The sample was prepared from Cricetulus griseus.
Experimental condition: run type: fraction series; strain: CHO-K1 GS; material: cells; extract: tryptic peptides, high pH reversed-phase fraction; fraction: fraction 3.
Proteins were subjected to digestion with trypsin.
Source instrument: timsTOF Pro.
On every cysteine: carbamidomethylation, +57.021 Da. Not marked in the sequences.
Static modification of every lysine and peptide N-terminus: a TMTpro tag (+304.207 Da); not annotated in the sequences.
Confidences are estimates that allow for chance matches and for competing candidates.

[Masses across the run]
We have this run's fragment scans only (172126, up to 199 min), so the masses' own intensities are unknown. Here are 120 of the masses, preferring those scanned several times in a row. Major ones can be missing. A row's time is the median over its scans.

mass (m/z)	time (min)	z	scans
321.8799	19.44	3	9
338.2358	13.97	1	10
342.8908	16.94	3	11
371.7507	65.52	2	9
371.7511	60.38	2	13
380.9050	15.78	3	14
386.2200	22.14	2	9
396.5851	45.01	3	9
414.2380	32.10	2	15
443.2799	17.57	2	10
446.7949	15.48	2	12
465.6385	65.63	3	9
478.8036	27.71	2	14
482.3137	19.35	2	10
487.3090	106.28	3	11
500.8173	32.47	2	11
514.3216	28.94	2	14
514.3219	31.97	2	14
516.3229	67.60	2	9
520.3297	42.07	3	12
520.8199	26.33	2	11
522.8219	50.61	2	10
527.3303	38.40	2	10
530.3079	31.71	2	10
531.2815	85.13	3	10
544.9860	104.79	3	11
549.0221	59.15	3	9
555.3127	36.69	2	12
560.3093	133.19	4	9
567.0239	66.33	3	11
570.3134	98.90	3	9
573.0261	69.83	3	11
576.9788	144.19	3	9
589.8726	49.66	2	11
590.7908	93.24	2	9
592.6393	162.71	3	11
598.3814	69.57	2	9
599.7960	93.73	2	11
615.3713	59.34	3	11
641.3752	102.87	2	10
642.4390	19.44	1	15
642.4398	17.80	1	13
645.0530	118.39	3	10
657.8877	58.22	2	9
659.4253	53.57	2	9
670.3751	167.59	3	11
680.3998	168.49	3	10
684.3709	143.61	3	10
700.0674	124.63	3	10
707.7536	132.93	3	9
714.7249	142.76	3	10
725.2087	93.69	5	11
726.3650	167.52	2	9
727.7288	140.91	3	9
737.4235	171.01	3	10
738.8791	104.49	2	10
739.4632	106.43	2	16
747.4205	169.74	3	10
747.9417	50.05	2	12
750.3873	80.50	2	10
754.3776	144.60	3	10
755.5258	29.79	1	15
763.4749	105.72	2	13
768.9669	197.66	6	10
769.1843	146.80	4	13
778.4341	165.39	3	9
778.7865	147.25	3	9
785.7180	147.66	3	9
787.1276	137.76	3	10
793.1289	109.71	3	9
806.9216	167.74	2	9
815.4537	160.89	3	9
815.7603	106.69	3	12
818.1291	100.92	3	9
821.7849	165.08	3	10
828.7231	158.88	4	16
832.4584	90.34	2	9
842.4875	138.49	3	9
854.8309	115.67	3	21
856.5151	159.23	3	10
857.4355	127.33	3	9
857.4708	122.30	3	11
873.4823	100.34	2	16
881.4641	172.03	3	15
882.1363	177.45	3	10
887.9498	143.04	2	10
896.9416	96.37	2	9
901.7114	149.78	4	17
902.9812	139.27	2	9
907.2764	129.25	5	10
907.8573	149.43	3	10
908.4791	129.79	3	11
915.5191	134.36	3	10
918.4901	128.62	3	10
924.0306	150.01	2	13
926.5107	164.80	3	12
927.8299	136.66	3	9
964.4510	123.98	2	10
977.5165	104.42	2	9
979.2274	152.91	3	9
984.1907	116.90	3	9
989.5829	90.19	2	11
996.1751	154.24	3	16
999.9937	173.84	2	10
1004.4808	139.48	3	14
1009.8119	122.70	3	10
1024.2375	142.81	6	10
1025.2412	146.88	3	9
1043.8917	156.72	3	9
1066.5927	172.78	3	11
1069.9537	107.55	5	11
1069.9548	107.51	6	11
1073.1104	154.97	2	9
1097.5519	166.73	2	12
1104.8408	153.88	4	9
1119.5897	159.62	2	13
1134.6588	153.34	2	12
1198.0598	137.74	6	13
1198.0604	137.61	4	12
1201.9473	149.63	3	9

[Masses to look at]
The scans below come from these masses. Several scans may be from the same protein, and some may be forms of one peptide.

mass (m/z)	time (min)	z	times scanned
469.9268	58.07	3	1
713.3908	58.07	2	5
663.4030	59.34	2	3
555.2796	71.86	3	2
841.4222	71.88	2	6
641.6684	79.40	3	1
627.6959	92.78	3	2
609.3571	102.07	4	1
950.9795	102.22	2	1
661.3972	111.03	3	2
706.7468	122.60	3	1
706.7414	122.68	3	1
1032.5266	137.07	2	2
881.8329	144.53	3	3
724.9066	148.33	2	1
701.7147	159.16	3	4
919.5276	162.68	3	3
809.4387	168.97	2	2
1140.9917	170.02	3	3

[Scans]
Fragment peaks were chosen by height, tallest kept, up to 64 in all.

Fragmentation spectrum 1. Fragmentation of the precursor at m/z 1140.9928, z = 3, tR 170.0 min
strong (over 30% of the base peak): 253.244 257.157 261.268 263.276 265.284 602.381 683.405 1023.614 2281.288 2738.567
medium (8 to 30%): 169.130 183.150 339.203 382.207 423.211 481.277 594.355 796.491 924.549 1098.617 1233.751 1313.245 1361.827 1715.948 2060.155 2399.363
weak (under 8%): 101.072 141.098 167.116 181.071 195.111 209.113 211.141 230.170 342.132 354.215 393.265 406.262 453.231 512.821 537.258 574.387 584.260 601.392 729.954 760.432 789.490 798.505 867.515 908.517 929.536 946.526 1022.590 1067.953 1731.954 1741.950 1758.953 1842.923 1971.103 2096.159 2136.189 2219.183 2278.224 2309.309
Rank 1: TPVPPAGVPLQPEDLEFTKLPNGLVIA [90%]
Protein: Cytochrome b-c1 complex subunit 2, mitochondrial (LOC100750822, G3IGA2)
Peak assignments: 101.072 = immonium Q, 339.203 = int(PLQ), 342.132 = int(PED), 382.207 = int(LPNG), 406.262 = b1, 481.277 = int(PNGLV), 574.387 = a3, 584.260 = int(PEDLE), 602.381 = b3, 683.405 = y7, 729.954 = y11-H2O²⁺, 796.491 = b5, 867.515 = b6, 908.517 = y14-H2O²⁺, 924.549 = b7, 1023.614 = b8, 1233.751 = b10, 1313.245 = b19²⁺, 1361.827 = b11, 2060.155 = y16, 2738.567 = b20

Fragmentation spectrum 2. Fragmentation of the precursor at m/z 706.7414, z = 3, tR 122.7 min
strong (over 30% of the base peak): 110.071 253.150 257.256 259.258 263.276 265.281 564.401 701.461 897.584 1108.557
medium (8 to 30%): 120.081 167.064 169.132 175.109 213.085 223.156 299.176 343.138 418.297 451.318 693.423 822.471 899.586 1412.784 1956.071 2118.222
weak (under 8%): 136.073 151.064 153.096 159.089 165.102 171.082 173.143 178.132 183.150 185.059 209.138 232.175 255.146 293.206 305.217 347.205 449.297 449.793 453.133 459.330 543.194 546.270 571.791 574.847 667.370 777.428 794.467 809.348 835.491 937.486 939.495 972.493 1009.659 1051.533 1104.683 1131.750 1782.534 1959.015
Rank 1: LFQEDNGIPVHLK [99%]
Protein: Cytochrome c oxidase subunit 7A2, mitochondrial (LOC100767351, G3H0Q2)
Peak assignments: 110.071 = immonium H, 120.081 = immonium F, 418.297 = b1, 449.297 = y5²⁺, 451.318 = y1, 564.401 = y2, 693.423 = b3, 701.461 = y3, 777.428 = y11²⁺, 794.467 = a4, 822.471 = b4, 897.584 = y5, 937.486 = b5, 1051.533 = b6, 1108.557 = b7, 2118.222 = precursor

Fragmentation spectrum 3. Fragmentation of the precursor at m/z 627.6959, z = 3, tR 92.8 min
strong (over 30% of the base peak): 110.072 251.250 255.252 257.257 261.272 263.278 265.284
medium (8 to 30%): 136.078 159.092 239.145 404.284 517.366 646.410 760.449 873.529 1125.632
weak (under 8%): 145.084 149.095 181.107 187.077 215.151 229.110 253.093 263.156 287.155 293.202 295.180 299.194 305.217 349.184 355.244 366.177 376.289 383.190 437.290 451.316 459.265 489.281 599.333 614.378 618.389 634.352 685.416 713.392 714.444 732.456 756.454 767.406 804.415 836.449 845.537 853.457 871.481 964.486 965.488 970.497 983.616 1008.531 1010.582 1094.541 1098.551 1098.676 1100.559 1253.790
Rank 1: VIENLHDAAYK [99%]
Protein: Cytochrome b-c1 complex subunit 2, mitochondrial (LOC100750822, G3IGA2)
Peak assignments: 110.072 = immonium H, 136.078 = immonium Y, 366.177 = int(LHD), 376.289 = a1, 404.284 = b1, 451.316 = y1, 517.366 = b2, 614.378 = y2, 634.352 = b9²⁺, 646.410 = b3, 685.416 = y3, 732.456 = a4, 756.454 = y4, 760.449 = b4, 845.537 = a5, 853.457 = y5-H2O, 871.481 = y5, 873.529 = b5, 1008.531 = y6, 1010.582 = b6, 1125.632 = b7

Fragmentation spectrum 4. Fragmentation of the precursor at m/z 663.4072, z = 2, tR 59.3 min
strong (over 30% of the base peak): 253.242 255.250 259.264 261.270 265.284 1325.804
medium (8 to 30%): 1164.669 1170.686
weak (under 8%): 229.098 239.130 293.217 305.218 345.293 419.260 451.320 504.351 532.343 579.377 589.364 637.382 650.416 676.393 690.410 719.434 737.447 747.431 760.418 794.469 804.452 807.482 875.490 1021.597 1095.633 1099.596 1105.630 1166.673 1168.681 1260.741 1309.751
Rank 1: GGLGSAGAK [90%]
Protein: Cytochrome b-c1 complex subunit 2, mitochondrial (LOC100750822, G3IGA2)
Peak assignments: 419.260 = b2, 451.320 = y1, 504.351 = a3, 532.343 = b3, 579.377 = y3, 589.364 = b4, 650.416 = y4, 676.393 = b5, 719.434 = y5-H2O, 737.447 = y5, 747.431 = b6, 794.469 = y6, 804.452 = b7, 875.490 = b8, 1325.804 = precursor

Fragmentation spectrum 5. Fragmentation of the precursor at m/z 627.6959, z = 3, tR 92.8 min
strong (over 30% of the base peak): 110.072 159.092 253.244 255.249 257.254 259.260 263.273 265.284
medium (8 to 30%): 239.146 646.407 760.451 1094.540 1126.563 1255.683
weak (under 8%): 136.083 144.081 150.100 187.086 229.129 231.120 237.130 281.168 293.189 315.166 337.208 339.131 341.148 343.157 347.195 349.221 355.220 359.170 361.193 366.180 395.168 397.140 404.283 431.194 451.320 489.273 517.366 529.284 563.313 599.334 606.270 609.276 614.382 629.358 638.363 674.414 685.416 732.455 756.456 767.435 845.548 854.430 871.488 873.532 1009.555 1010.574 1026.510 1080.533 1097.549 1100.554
Same precursor as scan 3 and at about the same time. The peaks in common include scan 3's b3, b4, b5, y1, y2, y3, y4 and y5.
Rank 1: VIENLHDAAYK [99%]
Protein: Cytochrome b-c1 complex subunit 2, mitochondrial (LOC100750822, G3IGA2)
Peak assignments: 110.072 = immonium H, 404.283 = b1, 451.320 = y1, 517.366 = b2, 563.313 = b7²⁺, 614.382 = y2, 646.407 = b3, 685.416 = y3, 732.455 = a4, 756.456 = y4, 760.451 = b4, 871.488 = y5, 873.532 = b5

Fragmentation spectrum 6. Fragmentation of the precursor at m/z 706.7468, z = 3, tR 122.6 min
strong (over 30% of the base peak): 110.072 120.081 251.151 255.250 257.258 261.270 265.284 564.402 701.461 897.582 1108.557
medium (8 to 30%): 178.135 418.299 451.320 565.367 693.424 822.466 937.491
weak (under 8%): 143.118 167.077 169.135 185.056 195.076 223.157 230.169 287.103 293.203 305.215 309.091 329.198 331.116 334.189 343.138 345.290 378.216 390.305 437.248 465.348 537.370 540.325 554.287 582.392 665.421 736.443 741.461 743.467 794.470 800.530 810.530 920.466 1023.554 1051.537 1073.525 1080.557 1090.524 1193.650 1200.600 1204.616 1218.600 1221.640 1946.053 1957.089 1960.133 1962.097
The same precursor as scan 2 and at about the same time. Shared peaks include scan 2's b4, b5, b6, b7, y1, y2, y3 and y5.
Rank 1: LFQEDNGIPVHLK [99%]
Protein: Cytochrome c oxidase subunit 7A2, mitochondrial (LOC100767351, G3H0Q2)
Peak assignments: 110.072 = immonium H, 120.081 = immonium F, 305.215 = whole tag, 334.189 = int(PVH), 390.305 = a1, 418.299 = b1, 451.320 = y1, 537.370 = a2, 564.402 = y2, 565.367 = b2, 693.424 = b3, 701.461 = y3, 794.470 = a4, 800.530 = y4, 822.466 = b4, 897.582 = y5, 920.466 = b5-NH3, 937.491 = b5, 1051.537 = b6, 1080.557 = a7, 1108.557 = b7, 1193.650 = a8, 1204.616 = b8-NH3, 1221.640 = b8

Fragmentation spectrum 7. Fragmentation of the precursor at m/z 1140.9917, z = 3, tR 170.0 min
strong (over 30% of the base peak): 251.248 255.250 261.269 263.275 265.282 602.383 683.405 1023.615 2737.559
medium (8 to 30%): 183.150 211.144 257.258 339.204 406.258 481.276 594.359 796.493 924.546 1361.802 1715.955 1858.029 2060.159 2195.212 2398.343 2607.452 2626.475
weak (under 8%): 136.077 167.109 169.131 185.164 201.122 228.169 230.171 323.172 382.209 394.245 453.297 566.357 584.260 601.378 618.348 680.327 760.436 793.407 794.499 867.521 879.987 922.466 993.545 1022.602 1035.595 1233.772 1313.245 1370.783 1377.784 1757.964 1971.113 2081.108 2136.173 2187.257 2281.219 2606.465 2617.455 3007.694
The same precursor as scan 1 and at about the same time. Shared peaks include that scan's b6, b7, b8, b10, b11, b19²⁺, y7 and y16.
Rank 1: TPVPPAGVPLQPEDLEFTKLPNGLVIA [90%]
Protein: Cytochrome b-c1 complex subunit 2, mitochondrial (LOC100750822, G3IGA2)
Peak assignments: 323.172 = int(PPAG), 339.204 = int(PLQ), 382.209 = int(LPNG), 406.258 = b1, 481.276 = int(PNGLV), 584.260 = int(PEDLE), 594.359 = int(PNGLVI), 602.383 = b3, 680.327 = int(PLQPED), 683.405 = y7, 796.493 = b5, 867.521 = b6, 924.546 = b7, 1023.615 = b8, 1233.772 = b10, 1313.245 = b19²⁺, 1361.802 = b11, 2060.159 = y16, 2398.343 = y19, 2607.452 = b19-H2O

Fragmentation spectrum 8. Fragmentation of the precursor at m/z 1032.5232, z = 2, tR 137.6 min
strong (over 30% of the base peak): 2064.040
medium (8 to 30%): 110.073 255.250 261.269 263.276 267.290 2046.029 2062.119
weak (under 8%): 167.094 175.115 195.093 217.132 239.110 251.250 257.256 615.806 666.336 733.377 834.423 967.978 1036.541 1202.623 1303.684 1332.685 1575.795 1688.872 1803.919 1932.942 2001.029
Rank 1: SMAASGNLGHTPFLDEL [90%]
Protein: Cytochrome b-c1 complex subunit 2, mitochondrial (LOC100750822, G3IGA2)
Peak assignments: 110.073 = immonium H, 615.806 = b10²⁺, 666.336 = b11²⁺, 733.377 = y6, 834.423 = y7, 1036.541 = b8, 1575.795 = b13, 1688.872 = b14, 1803.919 = b15, 1932.942 = b16, 2064.040 = precursor

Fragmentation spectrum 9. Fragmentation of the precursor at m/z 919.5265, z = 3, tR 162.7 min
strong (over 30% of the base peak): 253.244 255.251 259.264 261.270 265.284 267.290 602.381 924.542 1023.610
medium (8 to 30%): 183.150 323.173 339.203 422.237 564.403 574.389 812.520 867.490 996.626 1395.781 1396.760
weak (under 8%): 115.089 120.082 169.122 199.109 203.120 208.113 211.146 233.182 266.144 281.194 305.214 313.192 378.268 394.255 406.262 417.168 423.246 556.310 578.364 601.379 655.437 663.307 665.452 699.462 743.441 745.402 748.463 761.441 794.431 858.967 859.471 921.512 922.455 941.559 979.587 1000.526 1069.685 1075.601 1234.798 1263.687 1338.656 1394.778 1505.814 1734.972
Relative to scan 7, the neutral mass is about 664.40 Da lighter. Recurring here: scan 7's b1, b3, b7 and b8. Shifted by that mass: that scan's y16 to 1395.781 (y9 here).
Rank 1: TPVPPAGVPLQPEDLEFTKL [90%]
Protein: Cytochrome b-c1 complex subunit 2, mitochondrial (LOC100750822, G3IGA2)
Peak assignments: 120.082 = immonium F, 305.214 = whole tag, 323.173 = int(PPAG), 339.203 = int(PLQ), 378.268 = a1, 406.262 = b1, 422.237 = int(PPAGV), 564.403 = y2, 574.389 = a3, 602.381 = b3, 665.452 = y3, 812.520 = y4, 858.967 = y12-NH3²⁺, 867.490 = y12²⁺, 924.542 = b7, 941.559 = y5, 1023.610 = b8, 1395.781 = y9, 1505.814 = y10-H2O

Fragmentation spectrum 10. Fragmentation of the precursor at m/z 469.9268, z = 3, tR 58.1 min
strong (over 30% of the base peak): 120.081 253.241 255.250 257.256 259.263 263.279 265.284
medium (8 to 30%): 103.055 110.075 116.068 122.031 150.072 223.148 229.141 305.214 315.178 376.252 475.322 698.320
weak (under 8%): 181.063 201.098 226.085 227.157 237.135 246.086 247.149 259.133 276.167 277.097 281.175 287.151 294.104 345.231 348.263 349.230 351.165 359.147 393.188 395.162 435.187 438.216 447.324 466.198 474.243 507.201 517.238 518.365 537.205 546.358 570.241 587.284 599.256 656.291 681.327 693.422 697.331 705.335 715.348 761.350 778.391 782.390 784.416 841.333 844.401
Rank 1: AVAFQNS(-h2o)QTR [50%]; something else [50%]
Protein: Cytochrome b-c1 complex subunit 2, mitochondrial (LOC100750822, G3IGA2), if the peptide is right
Peak assignments: 120.081 = immonium F, 276.167 = y2, 305.214 = whole tag, 376.252 = b1, 447.324 = a2, 475.322 = b2, 518.365 = a3, 546.358 = b3, 587.284 = y5, 693.422 = b4, 697.331 = y6-H2O, 698.320 = y6-NH3, 715.348 = y6, 844.401 = y7-H2O

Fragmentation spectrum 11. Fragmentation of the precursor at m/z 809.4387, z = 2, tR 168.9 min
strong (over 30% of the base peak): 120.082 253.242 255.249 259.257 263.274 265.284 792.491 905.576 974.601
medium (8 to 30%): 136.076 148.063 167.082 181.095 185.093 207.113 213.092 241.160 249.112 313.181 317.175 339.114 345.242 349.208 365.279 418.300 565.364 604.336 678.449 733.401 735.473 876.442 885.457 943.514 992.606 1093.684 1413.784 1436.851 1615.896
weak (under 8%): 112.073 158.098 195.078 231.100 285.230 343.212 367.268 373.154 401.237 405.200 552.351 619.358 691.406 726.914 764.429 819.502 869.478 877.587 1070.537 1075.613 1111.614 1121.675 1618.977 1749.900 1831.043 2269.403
Rank 1: LFIGGLSFETTE [99%]
Protein: Heterogeneous nuclear ribonucleoproteins A2/B1 (Hnrnpa2b1, A0A8C2MXI6)
Peak assignments: 120.082 = immonium F, 148.063 = y1, 231.100 = y2-H2O, 249.112 = y2, 418.300 = b1, 565.364 = b2, 678.449 = b3, 735.473 = b4, 792.491 = b5, 877.587 = a6, 905.576 = b6, 974.601 = b7-H2O, 992.606 = b7, 1121.675 = b8-H2O

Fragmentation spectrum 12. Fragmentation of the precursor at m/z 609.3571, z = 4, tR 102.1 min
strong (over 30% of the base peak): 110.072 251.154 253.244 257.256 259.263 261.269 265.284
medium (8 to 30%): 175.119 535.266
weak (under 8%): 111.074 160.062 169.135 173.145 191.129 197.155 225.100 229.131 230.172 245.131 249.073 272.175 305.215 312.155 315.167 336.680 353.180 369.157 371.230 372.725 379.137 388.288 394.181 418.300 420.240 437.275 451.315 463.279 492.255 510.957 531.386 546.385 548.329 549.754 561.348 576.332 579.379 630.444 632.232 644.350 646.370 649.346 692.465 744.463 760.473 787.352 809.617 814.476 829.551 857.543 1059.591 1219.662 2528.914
Rank 1: DDHDPVDKIVLQK [90%]
Protein: Heterogeneous nuclear ribonucleoproteins A2/B1 (Hnrnpa2b1, A0A8C2MXI6)
Peak assignments: 110.072 = immonium H, 111.074 = immonium H 13C, 305.215 = whole tag, 394.181 = b4²⁺, 420.240 = b1, 451.315 = y1, 535.266 = b2, 549.754 = b7²⁺, 579.379 = y2, 692.465 = y3, 787.352 = b4

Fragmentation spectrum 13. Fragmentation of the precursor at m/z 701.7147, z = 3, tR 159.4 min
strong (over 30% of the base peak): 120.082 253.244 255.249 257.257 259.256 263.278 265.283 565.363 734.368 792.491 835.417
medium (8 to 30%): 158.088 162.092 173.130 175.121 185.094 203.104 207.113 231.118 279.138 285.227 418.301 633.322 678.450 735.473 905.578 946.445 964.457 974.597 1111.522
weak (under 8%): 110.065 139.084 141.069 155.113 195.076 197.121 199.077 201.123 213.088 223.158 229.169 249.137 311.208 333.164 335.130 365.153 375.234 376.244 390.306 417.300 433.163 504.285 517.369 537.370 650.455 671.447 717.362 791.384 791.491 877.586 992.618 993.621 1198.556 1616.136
Against scan 11, the neutral mass is about 485.26 Da heavier. The peaks in common include that scan's b1, b2, b3, b4, b5, b6 and b7. Moved by the same mass: scan 11's y1 to 633.322 (y5 here), y2 to 734.368 (y6 here).
Rank 1: LFIGGLSFETTEESLR [99%]
Protein: Heterogeneous nuclear ribonucleoproteins A2/B1 (Hnrnpa2b1, A0A8C2MXI6)
Peak assignments: 120.082 = immonium F, 173.130 = int(LS-CO), 175.121 = y1, 185.094 = int(TT-H2O), 201.123 = int(LS), 203.104 = int(TT), 375.234 = y3, 390.306 = a1, 418.301 = b1, 504.285 = y4, 537.370 = a2, 565.363 = b2, 633.322 = y5, 650.455 = a3, 678.450 = b3, 734.368 = y6, 735.473 = b4, 792.491 = b5, 835.417 = y7, 877.586 = a6, 905.578 = b6, 946.445 = y8-H2O, 964.457 = y8, 974.597 = b7-H2O, 992.618 = b7, 1111.522 = y9, 1198.556 = y10

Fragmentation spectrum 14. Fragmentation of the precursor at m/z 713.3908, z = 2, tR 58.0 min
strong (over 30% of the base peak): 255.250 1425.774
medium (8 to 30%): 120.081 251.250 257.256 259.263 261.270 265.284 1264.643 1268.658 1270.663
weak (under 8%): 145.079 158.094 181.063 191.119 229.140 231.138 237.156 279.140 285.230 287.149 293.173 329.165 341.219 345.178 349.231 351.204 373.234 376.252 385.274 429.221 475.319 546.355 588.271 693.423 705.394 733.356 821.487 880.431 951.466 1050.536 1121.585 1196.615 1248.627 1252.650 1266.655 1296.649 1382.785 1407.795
Rank 1: AVAFQNSQTR [90%]
Protein: Cytochrome b-c1 complex subunit 2, mitochondrial (LOC100750822, G3IGA2)
Peak assignments: 120.081 = immonium F, 158.094 = y1-NH3, 376.252 = b1, 475.319 = b2, 546.355 = b3, 588.271 = y5-NH3, 693.423 = b4, 733.356 = y6, 821.487 = b5, 880.431 = y7, 951.466 = y8, 1050.536 = y9, 1425.774 = precursor

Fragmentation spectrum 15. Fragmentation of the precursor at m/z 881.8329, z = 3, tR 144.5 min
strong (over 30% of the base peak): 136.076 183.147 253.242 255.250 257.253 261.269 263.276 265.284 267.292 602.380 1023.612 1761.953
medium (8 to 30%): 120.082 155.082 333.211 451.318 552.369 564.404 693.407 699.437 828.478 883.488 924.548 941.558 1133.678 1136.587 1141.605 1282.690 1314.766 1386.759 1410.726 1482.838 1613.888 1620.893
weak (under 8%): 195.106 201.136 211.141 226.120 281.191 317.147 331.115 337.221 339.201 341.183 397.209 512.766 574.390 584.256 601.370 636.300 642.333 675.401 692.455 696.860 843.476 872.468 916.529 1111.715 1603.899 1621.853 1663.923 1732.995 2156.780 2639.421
Compared with scan 9, this peptide measures about 113.08 Da lighter. Recurring here: that scan's b3, b7 and b8. Shifted by that mass: that scan's y2 to 451.318 (y1 here), y3 to 552.369 (y2 here), y5 to 828.478 (y4 here), y9 to 1282.690 (y8 here).
Rank 1: TPVPPAGVPLQPEDLEFTK [99%]
Protein: Cytochrome b-c1 complex subunit 2, mitochondrial (LOC100750822, G3IGA2)
Peak assignments: 120.082 = immonium F, 451.318 = y1, 552.369 = y2, 574.390 = a3, 602.380 = b3, 696.860 = y9-H2O²⁺, 699.437 = b4, 828.478 = y4, 924.548 = b7, 941.558 = y5, 1023.612 = b8, 1282.690 = y8, 1410.726 = y9, 1620.893 = y11

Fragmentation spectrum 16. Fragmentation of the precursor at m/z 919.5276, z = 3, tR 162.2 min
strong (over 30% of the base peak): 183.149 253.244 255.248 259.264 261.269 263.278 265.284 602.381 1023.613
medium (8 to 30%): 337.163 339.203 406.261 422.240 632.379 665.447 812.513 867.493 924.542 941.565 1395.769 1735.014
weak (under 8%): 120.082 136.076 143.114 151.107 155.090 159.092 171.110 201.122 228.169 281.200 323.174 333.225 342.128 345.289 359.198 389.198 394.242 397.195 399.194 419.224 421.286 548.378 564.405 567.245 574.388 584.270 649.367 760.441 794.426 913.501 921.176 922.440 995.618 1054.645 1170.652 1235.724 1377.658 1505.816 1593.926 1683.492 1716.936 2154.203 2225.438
The same precursor as scan 9. Shared peaks include that scan's b7, b8, y2, y3, y4, y5, y9 and y12²⁺.
Rank 1: TPVPPAGVPLQPEDLEFTKL [99%]
Protein: Cytochrome b-c1 complex subunit 2, mitochondrial (LOC100750822, G3IGA2)
Peak assignments: 120.082 = immonium F, 333.225 = y3²⁺, 339.203 = int(PLQ), 342.128 = int(PED), 406.261 = b1, 422.240 = int(PPAGV), 564.405 = y2, 574.388 = a3, 602.381 = b3, 665.447 = y3, 812.513 = y4, 867.493 = y12²⁺, 924.542 = b7, 941.565 = y5, 995.618 = a8, 1023.613 = b8, 1054.645 = y6, 1395.769 = y9, 1505.816 = y10-H2O, 1716.936 = y12-NH3

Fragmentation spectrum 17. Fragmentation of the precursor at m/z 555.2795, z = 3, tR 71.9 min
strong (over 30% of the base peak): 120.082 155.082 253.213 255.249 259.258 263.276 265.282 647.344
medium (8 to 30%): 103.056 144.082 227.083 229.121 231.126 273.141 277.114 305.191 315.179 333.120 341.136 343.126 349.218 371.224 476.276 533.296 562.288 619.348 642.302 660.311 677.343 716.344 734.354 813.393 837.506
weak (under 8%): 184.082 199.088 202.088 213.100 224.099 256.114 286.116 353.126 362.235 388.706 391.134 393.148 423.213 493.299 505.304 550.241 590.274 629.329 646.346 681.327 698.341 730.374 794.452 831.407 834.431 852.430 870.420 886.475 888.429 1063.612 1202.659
Rank 1: no confident match

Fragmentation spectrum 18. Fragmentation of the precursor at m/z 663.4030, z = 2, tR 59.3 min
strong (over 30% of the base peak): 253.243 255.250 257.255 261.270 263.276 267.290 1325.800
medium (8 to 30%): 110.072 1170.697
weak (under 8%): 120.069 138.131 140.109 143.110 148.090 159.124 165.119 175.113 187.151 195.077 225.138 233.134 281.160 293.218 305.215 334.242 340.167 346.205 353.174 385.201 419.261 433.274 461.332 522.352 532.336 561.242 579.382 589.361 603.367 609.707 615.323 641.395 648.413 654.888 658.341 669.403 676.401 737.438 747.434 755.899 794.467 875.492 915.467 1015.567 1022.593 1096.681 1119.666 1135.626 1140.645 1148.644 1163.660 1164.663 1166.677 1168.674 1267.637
Same precursor as scan 4 and at about the same time. Recurring here: that scan's b3, b4, b5, b6, b8, y3, y5 and y6.
Rank 1: GGLGSAGAK [90%]
Protein: Cytochrome b-c1 complex subunit 2, mitochondrial (LOC100750822, G3IGA2)
Peak assignments: 305.215 = whole tag, 334.242 = a1, 419.261 = b2, 522.352 = y2, 532.336 = b3, 579.382 = y3, 589.361 = b4, 654.888 = precursor-NH3²⁺, 676.401 = b5, 737.438 = y5, 747.434 = b6, 794.467 = y6, 875.492 = b8, 1325.800 = precursor

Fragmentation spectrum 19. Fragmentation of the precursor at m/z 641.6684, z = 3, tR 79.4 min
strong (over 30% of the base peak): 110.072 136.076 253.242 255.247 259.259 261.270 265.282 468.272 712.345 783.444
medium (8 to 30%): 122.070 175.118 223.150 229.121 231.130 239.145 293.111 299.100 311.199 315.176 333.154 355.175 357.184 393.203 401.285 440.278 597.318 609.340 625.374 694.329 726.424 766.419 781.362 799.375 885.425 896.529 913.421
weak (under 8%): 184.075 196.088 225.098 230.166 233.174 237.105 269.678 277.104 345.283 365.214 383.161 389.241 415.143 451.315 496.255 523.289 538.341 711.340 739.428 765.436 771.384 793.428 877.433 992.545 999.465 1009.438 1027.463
Rank 1: YEDSNNLGTSHLLR [99%]
Protein: Cytochrome b-c1 complex subunit 2, mitochondrial (LOC100750822, G3IGA2)
Peak assignments: 110.072 = immonium H, 136.076 = immonium Y, 175.118 = y1, 269.678 = y4²⁺, 401.285 = y3, 440.278 = a1, 468.272 = b1, 538.341 = y4, 597.318 = b2, 625.374 = y5, 694.329 = b3-H2O, 712.345 = b3, 726.424 = y6, 765.436 = y7-H2O, 766.419 = y7-NH3, 771.384 = a4, 781.362 = b4-H2O, 783.444 = y7, 799.375 = b4, 885.425 = a5, 896.529 = y8, 913.421 = b5, 999.465 = a6, 1027.463 = b6

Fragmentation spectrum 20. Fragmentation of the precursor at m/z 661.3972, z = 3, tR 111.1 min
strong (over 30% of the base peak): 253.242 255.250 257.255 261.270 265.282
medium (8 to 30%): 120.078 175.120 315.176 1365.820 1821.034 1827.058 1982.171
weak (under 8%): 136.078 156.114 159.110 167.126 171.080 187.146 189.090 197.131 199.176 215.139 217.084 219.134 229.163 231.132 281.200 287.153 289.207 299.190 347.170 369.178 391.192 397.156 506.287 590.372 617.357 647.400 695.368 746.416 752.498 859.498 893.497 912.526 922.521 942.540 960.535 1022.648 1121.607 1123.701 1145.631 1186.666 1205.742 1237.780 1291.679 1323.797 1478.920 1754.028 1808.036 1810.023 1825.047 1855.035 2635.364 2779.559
Rank 1: GKIDTIEIITDR [90%]
Protein: Heterogeneous nuclear ribonucleoproteins A2/B1 (Hnrnpa2b1, A0A8C2MXI6)
Peak assignments: 175.120 = y1, 391.192 = y3, 617.357 = y5, 746.416 = y6, 859.498 = y7, 942.540 = y8-H2O, 960.535 = y8, 1022.648 = b4, 1123.701 = b5, 1365.820 = b7, 1478.920 = b8, 1808.036 = b11, 1982.171 = precursor

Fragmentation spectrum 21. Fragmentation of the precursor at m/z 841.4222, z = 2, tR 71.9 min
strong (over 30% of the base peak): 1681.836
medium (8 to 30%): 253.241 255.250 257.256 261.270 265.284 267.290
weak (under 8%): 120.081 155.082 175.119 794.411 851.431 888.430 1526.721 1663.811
Rank 1: GGGGNFGPGPGSNFR [60%]; something else [40%]
Protein: Heterogeneous nuclear ribonucleoproteins A2/B1 (Hnrnpa2b1, A0A8C2MXI6), if the peptide is right
Peak assignments: 120.081 = immonium F, 175.119 = y1, 794.411 = b6, 851.431 = b7, 888.430 = y9, 1681.836 = precursor

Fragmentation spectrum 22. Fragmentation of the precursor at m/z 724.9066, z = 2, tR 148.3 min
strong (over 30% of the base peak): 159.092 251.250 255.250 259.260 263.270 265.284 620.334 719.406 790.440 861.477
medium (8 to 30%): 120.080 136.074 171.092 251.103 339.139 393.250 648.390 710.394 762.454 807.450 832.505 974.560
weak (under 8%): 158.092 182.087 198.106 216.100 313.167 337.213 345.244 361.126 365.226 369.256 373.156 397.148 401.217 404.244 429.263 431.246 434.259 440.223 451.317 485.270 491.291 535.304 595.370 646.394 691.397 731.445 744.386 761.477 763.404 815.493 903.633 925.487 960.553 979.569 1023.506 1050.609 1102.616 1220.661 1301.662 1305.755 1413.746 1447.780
Rank 1: WEVAALQSQL [98%]
Protein: Cytochrome b-c1 complex subunit 2, mitochondrial (LOC100750822, G3IGA2)
Peak assignments: 159.092 = immonium W, 491.291 = b1, 620.334 = b2, 719.406 = b3, 790.440 = b4, 861.477 = b5, 974.560 = b6, 1102.616 = b7

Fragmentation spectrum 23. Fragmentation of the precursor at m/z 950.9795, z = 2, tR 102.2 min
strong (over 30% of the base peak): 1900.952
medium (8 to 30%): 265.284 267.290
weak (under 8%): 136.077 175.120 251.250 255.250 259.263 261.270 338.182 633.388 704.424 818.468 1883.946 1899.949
Rank 1: NTLANPLYCPDYR [90%]
Protein: Cytochrome b-c1 complex subunit 2, mitochondrial (LOC100750822, G3IGA2)
Peak assignments: 136.077 = immonium Y, 175.120 = y1, 338.182 = y2, 633.388 = b3, 704.424 = b4, 818.468 = b5, 1900.952 = precursor

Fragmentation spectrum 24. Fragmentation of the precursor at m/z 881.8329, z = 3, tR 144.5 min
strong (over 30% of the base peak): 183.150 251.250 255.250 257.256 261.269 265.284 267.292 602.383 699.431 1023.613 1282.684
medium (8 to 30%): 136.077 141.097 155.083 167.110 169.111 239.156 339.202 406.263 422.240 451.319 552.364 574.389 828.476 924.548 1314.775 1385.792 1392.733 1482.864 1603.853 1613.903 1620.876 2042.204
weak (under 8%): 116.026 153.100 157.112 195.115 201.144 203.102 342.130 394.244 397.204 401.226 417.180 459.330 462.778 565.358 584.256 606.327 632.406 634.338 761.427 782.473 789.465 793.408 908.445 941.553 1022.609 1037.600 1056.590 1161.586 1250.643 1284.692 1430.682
The same precursor as scan 15 and at about the same time. Shared peaks include that scan's b7, b8, y1, y2, y4, y5, y8 and y11.
Rank 1: TPVPPAGVPLQPEDLEFTK [99%]
Protein: Cytochrome b-c1 complex subunit 2, mitochondrial (LOC100750822, G3IGA2)
Peak assignments: 339.202 = int(PLQ), 342.130 = int(PED), 406.263 = b1, 422.240 = int(PPAGV), 451.319 = y1, 462.778 = y5-NH3²⁺, 552.364 = y2, 574.389 = a3, 584.256 = int(PEDLE), 602.383 = b3, 699.431 = b4, 828.476 = y4, 924.548 = b7, 941.553 = y5, 1023.613 = b8, 1056.590 = y6, 1282.684 = y8, 1392.733 = y9-H2O, 1603.853 = y11-NH3, 1620.876 = y11

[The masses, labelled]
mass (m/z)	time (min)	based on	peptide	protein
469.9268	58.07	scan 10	AVAFQNS(-h2o)QTR (uncertain)	Cytochrome b-c1 complex subunit 2, mitochondrial (G3IGA2), if the peptide is right
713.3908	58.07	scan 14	AVAFQNSQTR	Cytochrome b-c1 complex subunit 2, mitochondrial (G3IGA2)
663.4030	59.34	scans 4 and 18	GGLGSAGAK	Cytochrome b-c1 complex subunit 2, mitochondrial (G3IGA2)
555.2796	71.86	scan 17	unassigned	-
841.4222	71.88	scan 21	GGGGNFGPGPGSNFR (uncertain)	Hnrnpa2b1, if the peptide is right
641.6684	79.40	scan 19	YEDSNNLGTSHLLR	Cytochrome b-c1 complex subunit 2, mitochondrial (G3IGA2)
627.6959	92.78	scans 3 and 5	VIENLHDAAYK	Cytochrome b-c1 complex subunit 2, mitochondrial (G3IGA2)
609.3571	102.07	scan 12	DDHDPVDKIVLQK	Hnrnpa2b1
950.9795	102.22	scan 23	NTLANPLYCPDYR	Cytochrome b-c1 complex subunit 2, mitochondrial (G3IGA2)
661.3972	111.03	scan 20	GKIDTIEIITDR	Hnrnpa2b1
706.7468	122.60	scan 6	LFQEDNGIPVHLK	Cytochrome c oxidase subunit 7A2, mitochondrial (G3H0Q2)
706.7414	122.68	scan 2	LFQEDNGIPVHLK	Cytochrome c oxidase subunit 7A2, mitochondrial (G3H0Q2)
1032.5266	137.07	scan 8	SMAASGNLGHTPFLDEL	Cytochrome b-c1 complex subunit 2, mitochondrial (G3IGA2)
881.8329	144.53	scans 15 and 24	TPVPPAGVPLQPEDLEFTK	Cytochrome b-c1 complex subunit 2, mitochondrial (G3IGA2)
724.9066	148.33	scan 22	WEVAALQSQL	Cytochrome b-c1 complex subunit 2, mitochondrial (G3IGA2)
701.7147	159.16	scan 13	LFIGGLSFETTEESLR	Hnrnpa2b1
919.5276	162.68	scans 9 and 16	TPVPPAGVPLQPEDLEFTKL	Cytochrome b-c1 complex subunit 2, mitochondrial (G3IGA2)
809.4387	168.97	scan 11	LFIGGLSFETTE	Hnrnpa2b1
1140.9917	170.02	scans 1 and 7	TPVPPAGVPLQPEDLEFTKLPNGLVIA	Cytochrome b-c1 complex subunit 2, mitochondrial (G3IGA2)

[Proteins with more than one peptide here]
- Scans 1, 3, 4, 5, 7, 8, 9, 14, 15, 16, 18, 19, 22, 23 and 24: 10 peptides of Cytochrome b-c1 complex subunit 2, mitochondrial (LOC100750822, G3IGA2). These scans cover residues 24-50, 71-84, 149-158, 163-196, 242-250 and 437-453 of its 453 residues. Scan 10 may belong here too.
- Scans 11, 12, 13 and 20: 4 peptides of Heterogeneous nuclear ribonucleoproteins A2/B1 (Hnrnpa2b1, A0A8C2MXI6). These scans cover residues 23-38, 136-147 and 161-173 of its 353 residues. Scan 21 may belong here too.